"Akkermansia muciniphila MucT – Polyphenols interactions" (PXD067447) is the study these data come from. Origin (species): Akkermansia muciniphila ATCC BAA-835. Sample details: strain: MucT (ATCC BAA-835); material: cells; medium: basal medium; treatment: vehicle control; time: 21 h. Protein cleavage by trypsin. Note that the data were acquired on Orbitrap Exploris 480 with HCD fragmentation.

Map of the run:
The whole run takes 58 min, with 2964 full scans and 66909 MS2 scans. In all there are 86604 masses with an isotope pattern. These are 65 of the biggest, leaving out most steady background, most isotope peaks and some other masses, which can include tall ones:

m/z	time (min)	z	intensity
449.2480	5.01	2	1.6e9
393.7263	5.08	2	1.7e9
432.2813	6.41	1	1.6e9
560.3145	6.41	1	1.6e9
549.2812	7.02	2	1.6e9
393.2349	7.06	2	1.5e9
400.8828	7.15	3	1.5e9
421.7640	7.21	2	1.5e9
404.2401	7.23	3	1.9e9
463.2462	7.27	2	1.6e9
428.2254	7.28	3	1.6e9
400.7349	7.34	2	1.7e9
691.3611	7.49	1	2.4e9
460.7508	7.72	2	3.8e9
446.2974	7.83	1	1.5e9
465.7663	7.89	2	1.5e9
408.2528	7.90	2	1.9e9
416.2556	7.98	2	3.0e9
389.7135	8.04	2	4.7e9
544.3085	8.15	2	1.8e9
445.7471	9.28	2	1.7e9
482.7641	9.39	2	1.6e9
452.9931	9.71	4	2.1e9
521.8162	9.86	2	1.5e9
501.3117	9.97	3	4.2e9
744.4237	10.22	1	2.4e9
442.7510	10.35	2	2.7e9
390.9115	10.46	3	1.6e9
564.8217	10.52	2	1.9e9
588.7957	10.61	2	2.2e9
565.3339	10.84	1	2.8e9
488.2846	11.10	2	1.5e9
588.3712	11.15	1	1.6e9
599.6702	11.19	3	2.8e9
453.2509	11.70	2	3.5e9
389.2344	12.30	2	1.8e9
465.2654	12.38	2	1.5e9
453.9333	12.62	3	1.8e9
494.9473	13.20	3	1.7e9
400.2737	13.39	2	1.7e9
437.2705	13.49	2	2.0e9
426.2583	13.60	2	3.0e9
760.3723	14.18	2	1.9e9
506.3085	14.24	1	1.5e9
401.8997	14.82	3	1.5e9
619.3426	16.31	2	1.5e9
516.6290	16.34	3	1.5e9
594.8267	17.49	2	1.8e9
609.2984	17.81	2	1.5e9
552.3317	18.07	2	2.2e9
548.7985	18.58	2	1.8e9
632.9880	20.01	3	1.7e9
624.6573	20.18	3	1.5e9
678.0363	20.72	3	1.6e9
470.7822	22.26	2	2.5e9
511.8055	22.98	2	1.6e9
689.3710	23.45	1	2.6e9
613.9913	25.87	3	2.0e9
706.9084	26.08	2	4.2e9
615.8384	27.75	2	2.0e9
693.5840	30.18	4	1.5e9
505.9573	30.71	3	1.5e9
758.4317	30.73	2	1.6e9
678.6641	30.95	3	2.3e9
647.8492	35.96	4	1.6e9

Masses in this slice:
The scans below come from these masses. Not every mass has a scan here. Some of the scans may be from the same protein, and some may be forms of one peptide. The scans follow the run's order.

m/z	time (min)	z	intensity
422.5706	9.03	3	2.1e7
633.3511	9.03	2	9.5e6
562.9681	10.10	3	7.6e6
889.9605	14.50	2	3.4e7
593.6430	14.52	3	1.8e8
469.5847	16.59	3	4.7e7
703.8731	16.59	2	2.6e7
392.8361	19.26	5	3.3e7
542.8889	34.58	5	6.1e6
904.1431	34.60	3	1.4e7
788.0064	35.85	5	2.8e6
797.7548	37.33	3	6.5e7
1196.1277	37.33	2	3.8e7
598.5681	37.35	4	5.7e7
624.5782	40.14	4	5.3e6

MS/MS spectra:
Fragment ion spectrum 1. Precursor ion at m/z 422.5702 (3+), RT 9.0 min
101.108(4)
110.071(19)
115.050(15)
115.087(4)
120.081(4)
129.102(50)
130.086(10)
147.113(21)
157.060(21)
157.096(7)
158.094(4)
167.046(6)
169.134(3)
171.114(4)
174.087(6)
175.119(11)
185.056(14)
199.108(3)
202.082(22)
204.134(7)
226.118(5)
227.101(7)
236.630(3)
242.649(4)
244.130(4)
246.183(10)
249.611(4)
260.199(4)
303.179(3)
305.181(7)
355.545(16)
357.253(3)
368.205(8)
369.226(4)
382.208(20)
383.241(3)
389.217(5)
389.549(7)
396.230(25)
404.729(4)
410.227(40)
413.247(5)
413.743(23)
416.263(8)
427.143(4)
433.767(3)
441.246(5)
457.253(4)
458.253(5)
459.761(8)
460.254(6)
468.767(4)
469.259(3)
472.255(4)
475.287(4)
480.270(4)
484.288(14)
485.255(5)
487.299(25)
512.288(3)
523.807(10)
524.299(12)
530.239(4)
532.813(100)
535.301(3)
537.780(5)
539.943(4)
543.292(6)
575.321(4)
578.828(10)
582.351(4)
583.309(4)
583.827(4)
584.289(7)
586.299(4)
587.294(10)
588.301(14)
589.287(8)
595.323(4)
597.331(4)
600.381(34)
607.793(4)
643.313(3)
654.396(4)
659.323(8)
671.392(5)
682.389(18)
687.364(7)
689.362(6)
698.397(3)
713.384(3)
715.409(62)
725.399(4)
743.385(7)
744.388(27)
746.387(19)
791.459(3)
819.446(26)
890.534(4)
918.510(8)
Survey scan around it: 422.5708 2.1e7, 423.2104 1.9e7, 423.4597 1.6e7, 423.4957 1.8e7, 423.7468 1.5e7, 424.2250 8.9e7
Peptide call: SNPTVREVHVK
Confidence in the match: almost certain, 99%
Protein: Prepilin-type N-terminal cleavage/methylation domain-containing protein (Amuc_1583, B2ULL6)
Peak assignments:
532.813 → y9++
129.102 → y1-H2O+
202.082 → b2+
147.113 → y1+
110.071 → immonium H
682.389 → int PTVREV
355.545 → y9+++
185.056 → b2-NH3+
484.288 → y8++
524.299 → y9-NH3++
130.086 → y1-NH3+
523.807 → y9-H2O++
246.183 → y2+
174.087 → a2+
101.108 → immonium K
475.287 → y8-H2O++
433.767 → y7++
383.241 → y3+
Further peaks fit a co-eluting peptide: KDIAIQR (2+, m/z 422.26): y1+ 175.119, b2+ 244.130, y2+ 303.179, y3+ 416.263, y4+ 487.299, y5+ 600.381, y6+ 715.409

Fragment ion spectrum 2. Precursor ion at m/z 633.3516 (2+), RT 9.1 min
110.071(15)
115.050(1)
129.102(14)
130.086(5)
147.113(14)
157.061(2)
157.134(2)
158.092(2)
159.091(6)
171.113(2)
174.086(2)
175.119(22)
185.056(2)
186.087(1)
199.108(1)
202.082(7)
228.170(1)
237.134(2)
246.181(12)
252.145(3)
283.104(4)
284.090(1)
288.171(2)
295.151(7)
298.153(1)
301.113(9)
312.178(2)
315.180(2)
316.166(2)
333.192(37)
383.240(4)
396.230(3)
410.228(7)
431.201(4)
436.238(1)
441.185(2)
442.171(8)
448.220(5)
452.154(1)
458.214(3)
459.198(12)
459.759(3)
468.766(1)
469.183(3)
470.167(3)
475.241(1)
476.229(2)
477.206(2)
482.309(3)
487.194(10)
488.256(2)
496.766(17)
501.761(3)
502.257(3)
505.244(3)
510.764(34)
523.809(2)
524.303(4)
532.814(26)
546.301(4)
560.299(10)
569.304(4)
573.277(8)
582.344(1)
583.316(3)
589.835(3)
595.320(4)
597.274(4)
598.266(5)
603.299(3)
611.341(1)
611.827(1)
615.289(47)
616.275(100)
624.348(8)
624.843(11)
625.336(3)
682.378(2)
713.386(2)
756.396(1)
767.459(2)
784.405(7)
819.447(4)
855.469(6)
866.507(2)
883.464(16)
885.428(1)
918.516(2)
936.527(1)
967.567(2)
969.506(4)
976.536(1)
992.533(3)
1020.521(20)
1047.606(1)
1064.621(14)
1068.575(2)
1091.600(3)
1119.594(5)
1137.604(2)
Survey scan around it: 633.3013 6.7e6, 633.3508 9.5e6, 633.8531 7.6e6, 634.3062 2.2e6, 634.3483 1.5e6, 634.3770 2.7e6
Same neutral mass as scan 1, at another charge and at about the same time. Recurring here: scan 1's b2+, y1+, y2+, y3+ and y9++.
Peptide call: SNPTVREVHVK
Confidence in the match: almost certain, 99%
Protein: Prepilin-type N-terminal cleavage/methylation domain-containing protein (Amuc_1583, B2ULL6)
Peak assignments:
510.764 → b9++
532.814 → y9++
1020.521 → b9+
883.464 → b8+
110.071 → immonium H
147.113 → y1+
129.102 → y1-H2O+
1064.621 → y9+
246.181 → y2+
624.843 → precursor-NH3++
560.299 → b10++
624.348 → precursor-H2O++
202.082 → b2+
855.469 → a8+
1119.594 → b10+
130.086 → y1-NH3+
383.240 → y3+
524.303 → y9-NH3++
482.309 → y4+
583.316 → int PTVRE
1091.600 → a10+
501.761 → b9-H2O++
589.835 → y10++
992.533 → a9+
967.567 → y8+
523.809 → y9-H2O++
174.086 → a2+
185.056 → b2-NH3+
228.170 → y2-H2O+

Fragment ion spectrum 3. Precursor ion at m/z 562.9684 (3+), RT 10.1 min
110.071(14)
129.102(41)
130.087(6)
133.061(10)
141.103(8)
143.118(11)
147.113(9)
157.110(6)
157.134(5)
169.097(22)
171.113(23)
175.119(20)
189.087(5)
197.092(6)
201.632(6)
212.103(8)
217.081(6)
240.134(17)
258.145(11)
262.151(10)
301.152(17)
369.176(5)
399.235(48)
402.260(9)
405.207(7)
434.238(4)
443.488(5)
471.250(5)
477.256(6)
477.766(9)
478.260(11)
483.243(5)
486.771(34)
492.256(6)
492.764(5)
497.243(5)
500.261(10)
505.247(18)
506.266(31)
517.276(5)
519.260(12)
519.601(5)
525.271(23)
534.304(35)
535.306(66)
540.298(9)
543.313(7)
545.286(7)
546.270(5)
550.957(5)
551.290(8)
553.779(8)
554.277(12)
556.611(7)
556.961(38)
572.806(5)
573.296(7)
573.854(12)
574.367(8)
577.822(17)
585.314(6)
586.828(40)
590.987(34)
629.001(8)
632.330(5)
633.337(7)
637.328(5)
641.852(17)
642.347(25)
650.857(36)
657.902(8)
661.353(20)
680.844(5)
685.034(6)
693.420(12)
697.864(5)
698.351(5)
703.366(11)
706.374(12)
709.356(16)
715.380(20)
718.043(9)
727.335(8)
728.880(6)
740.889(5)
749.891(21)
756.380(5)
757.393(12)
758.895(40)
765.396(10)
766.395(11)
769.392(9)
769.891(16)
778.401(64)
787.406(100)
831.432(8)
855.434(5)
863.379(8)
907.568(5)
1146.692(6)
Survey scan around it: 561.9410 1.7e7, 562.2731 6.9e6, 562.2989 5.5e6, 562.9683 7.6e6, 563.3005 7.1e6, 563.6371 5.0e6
Peptide call: LGSEQSIPTRTDRAR
Confidence in the match: almost certain, 99%
Protein: Prepilin-type N-terminal cleavage/methylation domain-containing protein (Amuc_1583, B2ULL6)
Peak assignments:
787.406 → y14++
778.401 → y14-H2O++
586.828 → y10++
758.895 → y13++
556.961 → precursor-H2O+++
650.857 → y11++
534.304 → y9-H2O++
486.771 → y8++
506.266 → y13+++
642.347 → y11-NH3++
525.271 → y14+++
171.113 → b2+
749.891 → y13-H2O++
715.380 → y12++
175.119 → y1+
641.852 → y11-H2O++
577.822 → y10-H2O++
240.134 → b3-H2O+
706.374 → y12-H2O++
258.145 → b3+
143.118 → a2+
478.260 → y8-NH3++
500.261 → y4-NH3+
402.260 → y3+
477.766 → y8-H2O++
543.313 → y9++
201.632 → y3++
477.256 → y12+++
157.110 → y1-H2O+
217.081 → int SE
369.176 → b4-H2O+
189.087 → int SE-CO

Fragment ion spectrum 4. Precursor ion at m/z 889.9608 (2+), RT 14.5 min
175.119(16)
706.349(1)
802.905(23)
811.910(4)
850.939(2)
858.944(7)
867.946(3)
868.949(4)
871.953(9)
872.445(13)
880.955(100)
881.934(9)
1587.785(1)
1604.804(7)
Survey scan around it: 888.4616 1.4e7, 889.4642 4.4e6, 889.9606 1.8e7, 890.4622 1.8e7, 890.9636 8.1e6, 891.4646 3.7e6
Peptide call: YRLGSEQSIPTRTDR
Confidence in the match: about even, 60%
Protein: Prepilin-type N-terminal cleavage/methylation domain-containing protein (Amuc_1583, B2ULL6), if the peptide is right
Peak assignments:
880.955 → precursor-H2O++
802.905 → b14++
175.119 → y1+
1604.804 → b14+
706.349 → b6+
1587.785 → b14-NH3+

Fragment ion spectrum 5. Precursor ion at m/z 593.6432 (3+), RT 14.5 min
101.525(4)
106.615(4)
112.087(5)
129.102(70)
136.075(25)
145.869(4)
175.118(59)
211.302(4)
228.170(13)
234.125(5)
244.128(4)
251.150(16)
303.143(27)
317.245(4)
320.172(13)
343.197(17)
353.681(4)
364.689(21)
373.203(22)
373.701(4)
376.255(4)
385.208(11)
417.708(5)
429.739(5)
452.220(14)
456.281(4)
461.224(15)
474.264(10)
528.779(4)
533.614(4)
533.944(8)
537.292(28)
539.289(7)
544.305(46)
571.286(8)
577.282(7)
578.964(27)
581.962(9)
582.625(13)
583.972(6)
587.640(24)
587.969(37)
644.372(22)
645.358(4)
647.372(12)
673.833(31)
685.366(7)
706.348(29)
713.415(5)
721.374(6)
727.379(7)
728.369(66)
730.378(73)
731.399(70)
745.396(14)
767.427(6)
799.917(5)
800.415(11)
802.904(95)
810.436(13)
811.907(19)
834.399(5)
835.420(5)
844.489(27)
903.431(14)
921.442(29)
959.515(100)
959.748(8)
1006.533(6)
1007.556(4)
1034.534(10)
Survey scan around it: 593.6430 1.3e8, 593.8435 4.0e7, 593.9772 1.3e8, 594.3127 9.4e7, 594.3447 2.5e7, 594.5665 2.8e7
Peptide call: YRLGSEQSIPTRTDR
Confidence in the match: almost certain, 99%
Protein: Prepilin-type N-terminal cleavage/methylation domain-containing protein (Amuc_1583, B2ULL6)
Peak assignments:
802.904 → b14++
730.378 → y13++
728.369 → y6-NH3+
175.118 → y1+
587.969 → precursor-NH3+++
673.833 → y12++
921.442 → b8+
706.348 → b6+
537.292 → y9++
303.143 → b2-NH3+
136.075 → immonium Y
587.640 → precursor-H2O+++
373.203 → y6++
364.689 → y6-NH3++
461.224 → b8++
745.396 → y6+
452.220 → b8-H2O++
903.431 → b8-H2O+
320.172 → b2+
1034.534 → b9+
571.286 → int PTRTD
727.379 → y6-H2O+
539.289 → y14+++
1006.533 → a9+
721.374 → y13-H2O++
799.917 → y14-NH3++
417.708 → b7++
112.087 → immonium R-NH3
834.399 → b7+
429.739 → y7++
528.779 → y9-NH3++
353.681 → b6++

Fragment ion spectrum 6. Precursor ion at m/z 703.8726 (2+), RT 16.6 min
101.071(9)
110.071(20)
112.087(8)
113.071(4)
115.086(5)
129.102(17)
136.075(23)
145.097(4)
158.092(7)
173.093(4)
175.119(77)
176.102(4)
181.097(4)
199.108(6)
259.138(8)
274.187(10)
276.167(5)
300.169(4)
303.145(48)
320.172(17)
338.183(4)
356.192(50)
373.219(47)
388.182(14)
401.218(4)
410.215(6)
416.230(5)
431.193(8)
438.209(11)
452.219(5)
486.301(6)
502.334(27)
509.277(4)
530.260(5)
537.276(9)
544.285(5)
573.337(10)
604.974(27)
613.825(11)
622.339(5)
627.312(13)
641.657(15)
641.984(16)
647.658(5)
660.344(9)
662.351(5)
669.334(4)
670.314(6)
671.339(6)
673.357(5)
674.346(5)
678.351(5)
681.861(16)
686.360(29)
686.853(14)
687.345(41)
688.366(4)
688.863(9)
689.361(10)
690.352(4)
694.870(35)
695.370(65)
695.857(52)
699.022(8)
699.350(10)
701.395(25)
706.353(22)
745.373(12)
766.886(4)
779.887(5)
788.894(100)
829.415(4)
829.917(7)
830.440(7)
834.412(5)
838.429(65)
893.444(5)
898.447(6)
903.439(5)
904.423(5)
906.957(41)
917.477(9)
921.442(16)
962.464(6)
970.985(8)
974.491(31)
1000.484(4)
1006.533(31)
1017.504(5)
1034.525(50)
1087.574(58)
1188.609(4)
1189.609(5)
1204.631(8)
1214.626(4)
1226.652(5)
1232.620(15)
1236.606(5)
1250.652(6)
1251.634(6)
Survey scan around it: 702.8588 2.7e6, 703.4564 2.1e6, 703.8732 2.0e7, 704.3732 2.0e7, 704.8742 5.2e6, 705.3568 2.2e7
Against scan 5, this peptide measures about 372.18 Da lighter. Shared peaks include scan 5's b2+, b6+, b7+, b8+, b9+ and y1+. Moved by the same mass, divided by the ion's charge: that scan's y6+ to 373.219 (y3+ here), y13++ to 544.285 (y10++ here).
Peptide call: YRLGSEQSIPTR
Confidence in the match: almost certain, 99%
Protein: Prepilin-type N-terminal cleavage/methylation domain-containing protein (Amuc_1583, B2ULL6)
Peak assignments:
175.119 → y1+
1087.574 → y10+
356.192 → y3-NH3+
1034.525 → b9+
303.145 → b2-NH3+
373.219 → y3+
694.870 → precursor-H2O++
1006.533 → a9+
974.491 → y9+
701.395 → y6+
136.075 → immonium Y
706.353 → b6+
320.172 → b2+
921.442 → b8+
1232.620 → b11+
613.825 → y11-NH3++
573.337 → y5+
101.071 → immonium Q
917.477 → y8+
259.138 → y2-NH3+
112.087 → immonium R-NH3
1204.631 → a11+
158.092 → y1-NH3+
830.440 → y7+
199.108 → int PT
486.301 → y4+
622.339 → y11++
1226.652 → y11-NH3+
276.167 → y2+
903.439 → b8-H2O+
1017.504 → b9-NH3+
834.412 → b7+
416.230 → b3-NH3+
904.423 → b8-NH3+
893.444 → a8+
452.219 → b8-H2O++
544.285 → y10++
1214.626 → b11-H2O+
181.097 → int PT-H2O

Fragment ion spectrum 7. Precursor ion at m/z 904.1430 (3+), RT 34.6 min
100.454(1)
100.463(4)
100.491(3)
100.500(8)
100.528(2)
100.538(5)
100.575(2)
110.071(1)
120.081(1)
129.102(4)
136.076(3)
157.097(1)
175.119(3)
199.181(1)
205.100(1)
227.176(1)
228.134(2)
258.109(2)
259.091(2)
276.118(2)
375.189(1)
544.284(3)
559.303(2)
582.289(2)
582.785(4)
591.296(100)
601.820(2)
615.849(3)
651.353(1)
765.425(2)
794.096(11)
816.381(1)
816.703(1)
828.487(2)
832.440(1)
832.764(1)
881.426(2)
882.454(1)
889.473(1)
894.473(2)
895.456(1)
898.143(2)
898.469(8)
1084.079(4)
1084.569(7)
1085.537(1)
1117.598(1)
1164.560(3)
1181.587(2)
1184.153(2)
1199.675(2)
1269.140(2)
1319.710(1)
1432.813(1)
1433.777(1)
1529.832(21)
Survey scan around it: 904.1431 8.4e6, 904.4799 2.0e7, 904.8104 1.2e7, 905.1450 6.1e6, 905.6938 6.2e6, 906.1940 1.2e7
Peptide call: SKDGRPVTLYILADPWGSPYRYR
Confidence in the match: highly likely, 90%
Protein: Prepilin-type N-terminal cleavage/methylation domain-containing protein (Amuc_1583, B2ULL6)
Peak assignments:
591.296 → y9++
1529.832 → b14+
794.096 → y20+++
582.785 → y9-NH3++
1084.079 → y18++
175.119 → y1+
136.076 → immonium Y
544.284 → b5+
1164.560 → y9-NH3+
615.849 → b11++
1181.587 → y9+
559.303 → b10++
765.425 → b14++
881.426 → y7-NH3+
898.143 → precursor-H2O+++
582.289 → y9-H2O++
199.181 → int IL-CO
227.176 → int IL
1117.598 → b10+

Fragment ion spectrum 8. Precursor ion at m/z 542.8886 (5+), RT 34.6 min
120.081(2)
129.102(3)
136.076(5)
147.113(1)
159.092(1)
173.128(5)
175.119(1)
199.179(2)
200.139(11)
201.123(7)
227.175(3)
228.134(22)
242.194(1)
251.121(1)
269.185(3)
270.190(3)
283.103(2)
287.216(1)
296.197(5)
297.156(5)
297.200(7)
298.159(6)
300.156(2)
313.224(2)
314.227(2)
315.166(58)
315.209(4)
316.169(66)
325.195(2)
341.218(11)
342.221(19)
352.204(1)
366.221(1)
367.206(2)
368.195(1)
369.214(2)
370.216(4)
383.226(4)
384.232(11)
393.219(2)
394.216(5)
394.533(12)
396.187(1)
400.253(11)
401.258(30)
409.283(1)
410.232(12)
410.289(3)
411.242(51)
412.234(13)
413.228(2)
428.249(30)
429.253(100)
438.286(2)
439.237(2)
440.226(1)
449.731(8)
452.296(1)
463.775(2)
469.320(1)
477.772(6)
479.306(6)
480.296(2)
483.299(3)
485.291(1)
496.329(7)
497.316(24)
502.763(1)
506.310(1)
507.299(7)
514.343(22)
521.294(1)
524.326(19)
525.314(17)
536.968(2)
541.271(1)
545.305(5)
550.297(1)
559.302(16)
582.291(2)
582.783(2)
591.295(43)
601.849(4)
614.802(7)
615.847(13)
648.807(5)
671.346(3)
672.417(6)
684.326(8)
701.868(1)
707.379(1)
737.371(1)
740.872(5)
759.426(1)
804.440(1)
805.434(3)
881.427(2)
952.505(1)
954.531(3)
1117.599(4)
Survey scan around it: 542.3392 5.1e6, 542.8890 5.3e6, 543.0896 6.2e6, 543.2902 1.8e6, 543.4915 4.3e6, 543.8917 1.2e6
Same neutral mass as scan 7, in a different charge state and at about the same time. Recurring here: that scan's b10+, b10++, b11++, y1+ and y9++.
Peptide call: SKDGRPVTLYILADPWGSPYRYR
Confidence in the match: highly likely, 90%
Protein: Prepilin-type N-terminal cleavage/methylation domain-containing protein (Amuc_1583, B2ULL6)
Peak assignments:
591.295 → y9++
559.302 → b10++
615.847 → b11++
394.533 → y9+++
684.326 → y11++
449.731 → y7++
477.772 → b9++
136.076 → immonium Y
648.807 → y10++
740.872 → y12++
1117.599 → b10+
805.434 → b15-NH3++
954.531 → b9+
881.427 → y7-NH3+
300.156 → y7+++
582.783 → y9-NH3++
582.291 → y9-H2O++
159.092 → immonium W
550.297 → b10-H2O++
175.119 → y1+
737.371 → y5-NH3+

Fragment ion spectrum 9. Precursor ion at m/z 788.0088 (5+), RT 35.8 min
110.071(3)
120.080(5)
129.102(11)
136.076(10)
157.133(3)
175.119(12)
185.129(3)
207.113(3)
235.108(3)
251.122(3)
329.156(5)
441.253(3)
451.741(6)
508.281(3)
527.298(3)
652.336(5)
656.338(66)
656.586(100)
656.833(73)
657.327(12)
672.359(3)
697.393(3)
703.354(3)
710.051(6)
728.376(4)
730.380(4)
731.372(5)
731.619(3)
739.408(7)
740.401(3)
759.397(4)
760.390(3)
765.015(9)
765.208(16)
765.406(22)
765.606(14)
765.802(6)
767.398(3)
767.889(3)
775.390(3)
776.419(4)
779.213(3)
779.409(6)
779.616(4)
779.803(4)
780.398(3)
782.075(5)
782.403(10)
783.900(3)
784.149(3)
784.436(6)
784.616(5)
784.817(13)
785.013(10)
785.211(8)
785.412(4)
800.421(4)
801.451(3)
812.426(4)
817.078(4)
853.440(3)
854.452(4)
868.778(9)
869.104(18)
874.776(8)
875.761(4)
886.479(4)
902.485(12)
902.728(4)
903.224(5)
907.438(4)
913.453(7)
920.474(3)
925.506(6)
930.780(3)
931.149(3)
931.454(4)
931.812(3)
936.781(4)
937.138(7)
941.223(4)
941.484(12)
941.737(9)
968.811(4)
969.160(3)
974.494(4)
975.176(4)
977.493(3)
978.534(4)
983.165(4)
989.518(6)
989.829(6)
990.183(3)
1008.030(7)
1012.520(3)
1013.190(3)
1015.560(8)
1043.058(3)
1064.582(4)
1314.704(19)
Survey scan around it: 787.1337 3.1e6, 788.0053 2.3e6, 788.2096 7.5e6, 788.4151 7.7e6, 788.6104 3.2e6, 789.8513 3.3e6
Peptide call: DGRPVTLYILADPWGSPYRYRLGSEQSIPTRTDR
Confidence in the match: highly likely, 90%
Protein: Prepilin-type N-terminal cleavage/methylation domain-containing protein (Amuc_1583, B2ULL6)
Peak assignments:
1314.704 → b12+
175.119 → y1+
136.076 → immonium Y
1015.560 → b9+
874.776 → y22+++
739.408 → b7+
451.741 → b8++
329.156 → b3+
730.380 → y13++
974.494 → y25+++
508.281 → b9++
780.398 → y20+++

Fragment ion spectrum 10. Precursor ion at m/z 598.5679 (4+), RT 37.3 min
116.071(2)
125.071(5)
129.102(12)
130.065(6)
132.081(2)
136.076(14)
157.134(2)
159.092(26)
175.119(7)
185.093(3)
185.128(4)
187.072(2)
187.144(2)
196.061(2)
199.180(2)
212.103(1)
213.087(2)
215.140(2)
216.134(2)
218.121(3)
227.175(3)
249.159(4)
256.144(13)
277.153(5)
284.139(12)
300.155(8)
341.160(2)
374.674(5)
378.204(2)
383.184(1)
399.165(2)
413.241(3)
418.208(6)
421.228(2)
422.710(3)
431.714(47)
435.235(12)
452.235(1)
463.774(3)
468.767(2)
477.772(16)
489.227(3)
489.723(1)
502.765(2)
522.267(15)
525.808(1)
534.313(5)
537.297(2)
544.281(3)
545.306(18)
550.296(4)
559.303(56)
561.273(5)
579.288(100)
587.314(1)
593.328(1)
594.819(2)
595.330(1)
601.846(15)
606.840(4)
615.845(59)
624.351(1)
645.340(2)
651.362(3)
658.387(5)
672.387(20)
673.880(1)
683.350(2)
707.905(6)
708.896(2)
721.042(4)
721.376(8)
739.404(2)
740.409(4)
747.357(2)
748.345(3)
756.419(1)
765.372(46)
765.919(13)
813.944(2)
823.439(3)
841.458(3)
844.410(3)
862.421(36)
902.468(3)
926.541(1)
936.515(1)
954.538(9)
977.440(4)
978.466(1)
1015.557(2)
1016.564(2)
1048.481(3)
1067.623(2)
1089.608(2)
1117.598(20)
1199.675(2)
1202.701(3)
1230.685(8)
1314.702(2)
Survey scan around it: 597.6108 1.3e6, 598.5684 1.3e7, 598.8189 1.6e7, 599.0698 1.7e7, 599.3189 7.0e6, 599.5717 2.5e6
Compared with scan 8, this peptide measures about 319.16 Da lighter. Shared peaks include that scan's b9+, b9++, b10+, b10++, b11++ and y1+. Moved by the same mass, divided by the ion's charge: scan 8's y9++ to 431.714 (y7++ here), y10++ to 489.227 (y8++ here).
Peptide call: SKDGRPVTLYILADPWGSPYR
Confidence in the match: almost certain, 99%
Protein: Prepilin-type N-terminal cleavage/methylation domain-containing protein (Amuc_1583, B2ULL6)
Peak assignments:
579.288 → y5+
615.845 → b11++
559.303 → b10++
431.714 → y7++
765.372 → y6+
862.421 → y7+
159.092 → immonium W
1117.598 → b10+
672.387 → b12++
477.772 → b9++
522.267 → y4+
136.076 → immonium Y
256.144 → int PW-CO
435.235 → y3+
284.139 → int PW
954.538 → b9+
1230.685 → b11+
300.155 → int LAD
175.119 → y1+
418.208 → y3-NH3+
707.905 → b13++
561.273 → y5-H2O+
277.153 → int LY
374.674 → y6-NH3++
606.840 → b11-H2O++
740.409 → b7+
249.159 → int LY-CO
550.296 → b10-H2O++
185.128 → int LA
977.440 → y8+
422.710 → y7-H2O++
185.093 → int SP
227.175 → int IL
413.241 → int ILAD
844.410 → y7-H2O+
748.345 → y6-NH3+
218.121 → y3++
1048.481 → y9+
489.227 → y8++
823.439 → b8-H2O+
841.458 → b8+
544.281 → b5+
747.357 → y6-H2O+
468.767 → b9-H2O++
216.134 → b2+
187.144 → int TL-CO
813.944 → b15++
213.087 → int DP
215.140 → int TL
378.204 → int TLY
1089.608 → a10+
187.072 → int AD
341.160 → int PWG
157.134 → int LA-CO
399.165 → int DPW
421.228 → b8++
199.180 → int IL-CO
756.419 → b14-H2O++
926.541 → a9+
383.184 → y6++

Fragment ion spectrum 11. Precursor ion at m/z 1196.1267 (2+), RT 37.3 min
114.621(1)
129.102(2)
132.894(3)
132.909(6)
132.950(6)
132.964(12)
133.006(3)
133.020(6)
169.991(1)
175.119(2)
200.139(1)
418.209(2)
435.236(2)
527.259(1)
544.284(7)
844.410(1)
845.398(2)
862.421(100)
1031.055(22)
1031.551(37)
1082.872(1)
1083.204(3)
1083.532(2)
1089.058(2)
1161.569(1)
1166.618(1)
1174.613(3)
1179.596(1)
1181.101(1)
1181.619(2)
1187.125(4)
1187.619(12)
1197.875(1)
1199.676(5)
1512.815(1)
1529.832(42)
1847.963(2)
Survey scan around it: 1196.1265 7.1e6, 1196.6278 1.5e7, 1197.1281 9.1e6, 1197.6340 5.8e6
The same neutral mass as scan 10, in a different charge state and at about the same time. Recurring here: scan 10's b5+, y1+, y3+ and y7+.
Peptide call: SKDGRPVTLYILADPWGSPYR
Confidence in the match: highly likely, 90%
Protein: Prepilin-type N-terminal cleavage/methylation domain-containing protein (Amuc_1583, B2ULL6)
Peak assignments:
862.421 → y7+
1529.832 → b14+
1031.551 → y18++ iso1
1031.055 → y18++
1187.619 → precursor-NH3++
544.284 → b5+
1187.125 → precursor-H2O++
175.119 → y1+
845.398 → y7-NH3+
418.209 → y3-NH3+
435.236 → y3+
1847.963 → y16+
1512.815 → b14-NH3+
844.410 → y7-H2O+
1161.569 → y10+
527.259 → b5-NH3+

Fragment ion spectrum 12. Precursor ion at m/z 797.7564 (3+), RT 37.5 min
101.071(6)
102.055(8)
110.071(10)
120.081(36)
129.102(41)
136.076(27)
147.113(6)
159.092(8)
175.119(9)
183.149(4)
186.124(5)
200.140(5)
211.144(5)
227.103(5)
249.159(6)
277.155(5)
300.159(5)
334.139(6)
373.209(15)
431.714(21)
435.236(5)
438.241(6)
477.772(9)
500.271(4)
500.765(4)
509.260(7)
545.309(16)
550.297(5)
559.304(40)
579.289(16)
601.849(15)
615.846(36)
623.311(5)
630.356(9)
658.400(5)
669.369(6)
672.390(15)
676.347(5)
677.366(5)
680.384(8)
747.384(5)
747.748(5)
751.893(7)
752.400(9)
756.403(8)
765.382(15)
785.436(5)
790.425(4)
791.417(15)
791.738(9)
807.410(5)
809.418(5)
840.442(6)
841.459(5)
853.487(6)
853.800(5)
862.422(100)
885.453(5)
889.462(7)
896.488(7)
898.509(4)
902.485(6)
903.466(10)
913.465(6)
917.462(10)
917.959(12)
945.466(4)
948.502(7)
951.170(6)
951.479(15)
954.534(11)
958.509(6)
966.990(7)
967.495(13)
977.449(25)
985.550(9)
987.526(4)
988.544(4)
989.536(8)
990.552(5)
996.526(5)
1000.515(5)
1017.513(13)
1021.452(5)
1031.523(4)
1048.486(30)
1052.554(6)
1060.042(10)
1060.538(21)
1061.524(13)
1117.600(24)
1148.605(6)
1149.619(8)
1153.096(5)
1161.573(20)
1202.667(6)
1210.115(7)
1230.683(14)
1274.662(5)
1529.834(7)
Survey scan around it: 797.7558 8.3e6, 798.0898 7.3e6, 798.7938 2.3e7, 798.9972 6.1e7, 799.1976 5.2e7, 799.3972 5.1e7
The same neutral mass as scan 10, at another charge and at about the same time. The peaks in common include scan 10's b12++, y1+, y3+, y5+, y7+, y7++, y8+ and y9+.
Peptide call: SKDGRPVTLYILADPWGSPYR
Confidence in the match: almost certain, 98%
Protein: Prepilin-type N-terminal cleavage/methylation domain-containing protein (Amuc_1583, B2ULL6)
Peak assignments:
862.422 → y7+
559.304 → b10++
615.846 → b11++
1048.486 → y9+
136.076 → immonium Y
977.449 → y8+
1117.600 → b10+
431.714 → y7++
1161.573 → y10+
579.289 → y5+
672.390 → b12++
1230.683 → b11+
954.534 → b9+
175.119 → y1+
477.772 → b9++
159.092 → immonium W
1529.834 → b14+
249.159 → int LY-CO
277.155 → int LY
841.459 → b8+
1274.662 → y11+
435.236 → y3+
550.297 → b10-H2O++

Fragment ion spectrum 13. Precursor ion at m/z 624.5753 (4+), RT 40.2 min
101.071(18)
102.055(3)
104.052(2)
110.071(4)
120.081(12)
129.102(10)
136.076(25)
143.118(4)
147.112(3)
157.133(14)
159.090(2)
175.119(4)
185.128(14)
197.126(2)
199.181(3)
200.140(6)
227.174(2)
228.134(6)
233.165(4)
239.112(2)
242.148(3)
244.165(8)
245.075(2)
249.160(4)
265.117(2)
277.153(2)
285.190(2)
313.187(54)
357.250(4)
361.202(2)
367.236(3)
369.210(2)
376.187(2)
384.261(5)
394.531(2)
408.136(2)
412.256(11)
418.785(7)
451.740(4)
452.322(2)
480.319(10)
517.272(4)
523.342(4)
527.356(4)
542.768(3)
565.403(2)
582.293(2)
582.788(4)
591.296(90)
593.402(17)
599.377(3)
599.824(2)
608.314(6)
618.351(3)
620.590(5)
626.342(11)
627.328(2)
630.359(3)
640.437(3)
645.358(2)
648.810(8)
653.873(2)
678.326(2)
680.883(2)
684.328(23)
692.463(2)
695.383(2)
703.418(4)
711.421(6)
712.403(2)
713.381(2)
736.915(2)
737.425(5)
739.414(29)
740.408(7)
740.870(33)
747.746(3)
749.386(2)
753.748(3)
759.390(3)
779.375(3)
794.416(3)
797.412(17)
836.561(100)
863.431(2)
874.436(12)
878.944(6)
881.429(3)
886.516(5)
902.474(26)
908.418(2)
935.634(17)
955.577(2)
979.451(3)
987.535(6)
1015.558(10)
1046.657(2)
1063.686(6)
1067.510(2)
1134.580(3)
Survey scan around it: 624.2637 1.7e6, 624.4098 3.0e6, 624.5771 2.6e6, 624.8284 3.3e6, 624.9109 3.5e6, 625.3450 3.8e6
Against scan 8, the neutral mass is about 215.13 Da lighter. The peaks in common include scan 8's y1+, y9++, y9+++, y10++, y11++ and y12++. Moved by the same mass, divided by the ion's charge: scan 8's b9+ to 739.414 (b7+ here), b10+ to 902.474 (b8+ here), b10++ to 451.740 (b8++ here).
Peptide call: DGRPVTLYILADPWGSPYRYR
Confidence in the match: highly likely, 90%
Protein: Prepilin-type N-terminal cleavage/methylation domain-containing protein (Amuc_1583, B2ULL6)
Peak assignments:
591.296 → y9++
740.870 → y12++
739.414 → b7+
902.474 → b8+
136.076 → immonium Y
684.328 → y11++
797.412 → y13++
1015.558 → b9+
648.810 → y10++
878.944 → y14++
608.314 → b6-H2O+
451.740 → b8++
582.788 → y9-NH3++
175.119 → y1+
881.429 → y7-NH3+
542.768 → y8++
582.293 → y9-H2O++
394.531 → y9+++
1067.510 → y8-NH3+
159.090 → immonium W
361.202 → b7-H2O++
Further peaks fit a co-eluting peptide: ALQVPVLGIIPK (2+, m/z 624.41): y1+ 147.112, b2+ 185.128, y2+ 244.165, b3+ 313.187, y3+ 357.250, b4+ 412.256, y5+ 527.356, y6+ 640.437, y8+ 836.561, y9+ 935.634, y10+ 1063.686

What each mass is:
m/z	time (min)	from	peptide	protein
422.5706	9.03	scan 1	SNPTVREVHVK	Prepilin-type N-terminal cleavage/methylation domain-containing protein (B2ULL6)
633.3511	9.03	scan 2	SNPTVREVHVK	Prepilin-type N-terminal cleavage/methylation domain-containing protein (B2ULL6)
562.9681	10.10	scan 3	LGSEQSIPTRTDRAR	Prepilin-type N-terminal cleavage/methylation domain-containing protein (B2ULL6)
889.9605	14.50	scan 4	YRLGSEQSIPTRTDR (uncertain)	Prepilin-type N-terminal cleavage/methylation domain-containing protein (B2ULL6), if the peptide is right
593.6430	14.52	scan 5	YRLGSEQSIPTRTDR	Prepilin-type N-terminal cleavage/methylation domain-containing protein (B2ULL6)
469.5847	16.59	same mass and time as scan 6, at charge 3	YRLGSEQSIPTR	Prepilin-type N-terminal cleavage/methylation domain-containing protein (B2ULL6)
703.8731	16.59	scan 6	YRLGSEQSIPTR	Prepilin-type N-terminal cleavage/methylation domain-containing protein (B2ULL6)
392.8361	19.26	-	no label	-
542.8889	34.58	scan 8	SKDGRPVTLYILADPWGSPYRYR	Prepilin-type N-terminal cleavage/methylation domain-containing protein (B2ULL6)
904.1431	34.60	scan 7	SKDGRPVTLYILADPWGSPYRYR	Prepilin-type N-terminal cleavage/methylation domain-containing protein (B2ULL6)
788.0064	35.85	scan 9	DGRPVTLYILADPWGSPYRYRLGSEQSIPTRTDR	Prepilin-type N-terminal cleavage/methylation domain-containing protein (B2ULL6)
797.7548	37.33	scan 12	SKDGRPVTLYILADPWGSPYR	Prepilin-type N-terminal cleavage/methylation domain-containing protein (B2ULL6)
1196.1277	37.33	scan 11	SKDGRPVTLYILADPWGSPYR	Prepilin-type N-terminal cleavage/methylation domain-containing protein (B2ULL6)
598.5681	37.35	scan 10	SKDGRPVTLYILADPWGSPYR	Prepilin-type N-terminal cleavage/methylation domain-containing protein (B2ULL6)
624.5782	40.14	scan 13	DGRPVTLYILADPWGSPYRYR	Prepilin-type N-terminal cleavage/methylation domain-containing protein (B2ULL6)

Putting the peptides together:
- Scans 1, 2, 3, 5, 6, 7, 8, 9, 10, 11, 12 and 13: 8 peptides of Prepilin-type N-terminal cleavage/methylation domain-containing protein (Amuc_1583, B2ULL6). These scans cover residues 131-179 of its 222 residues. Scan 4 may belong here too.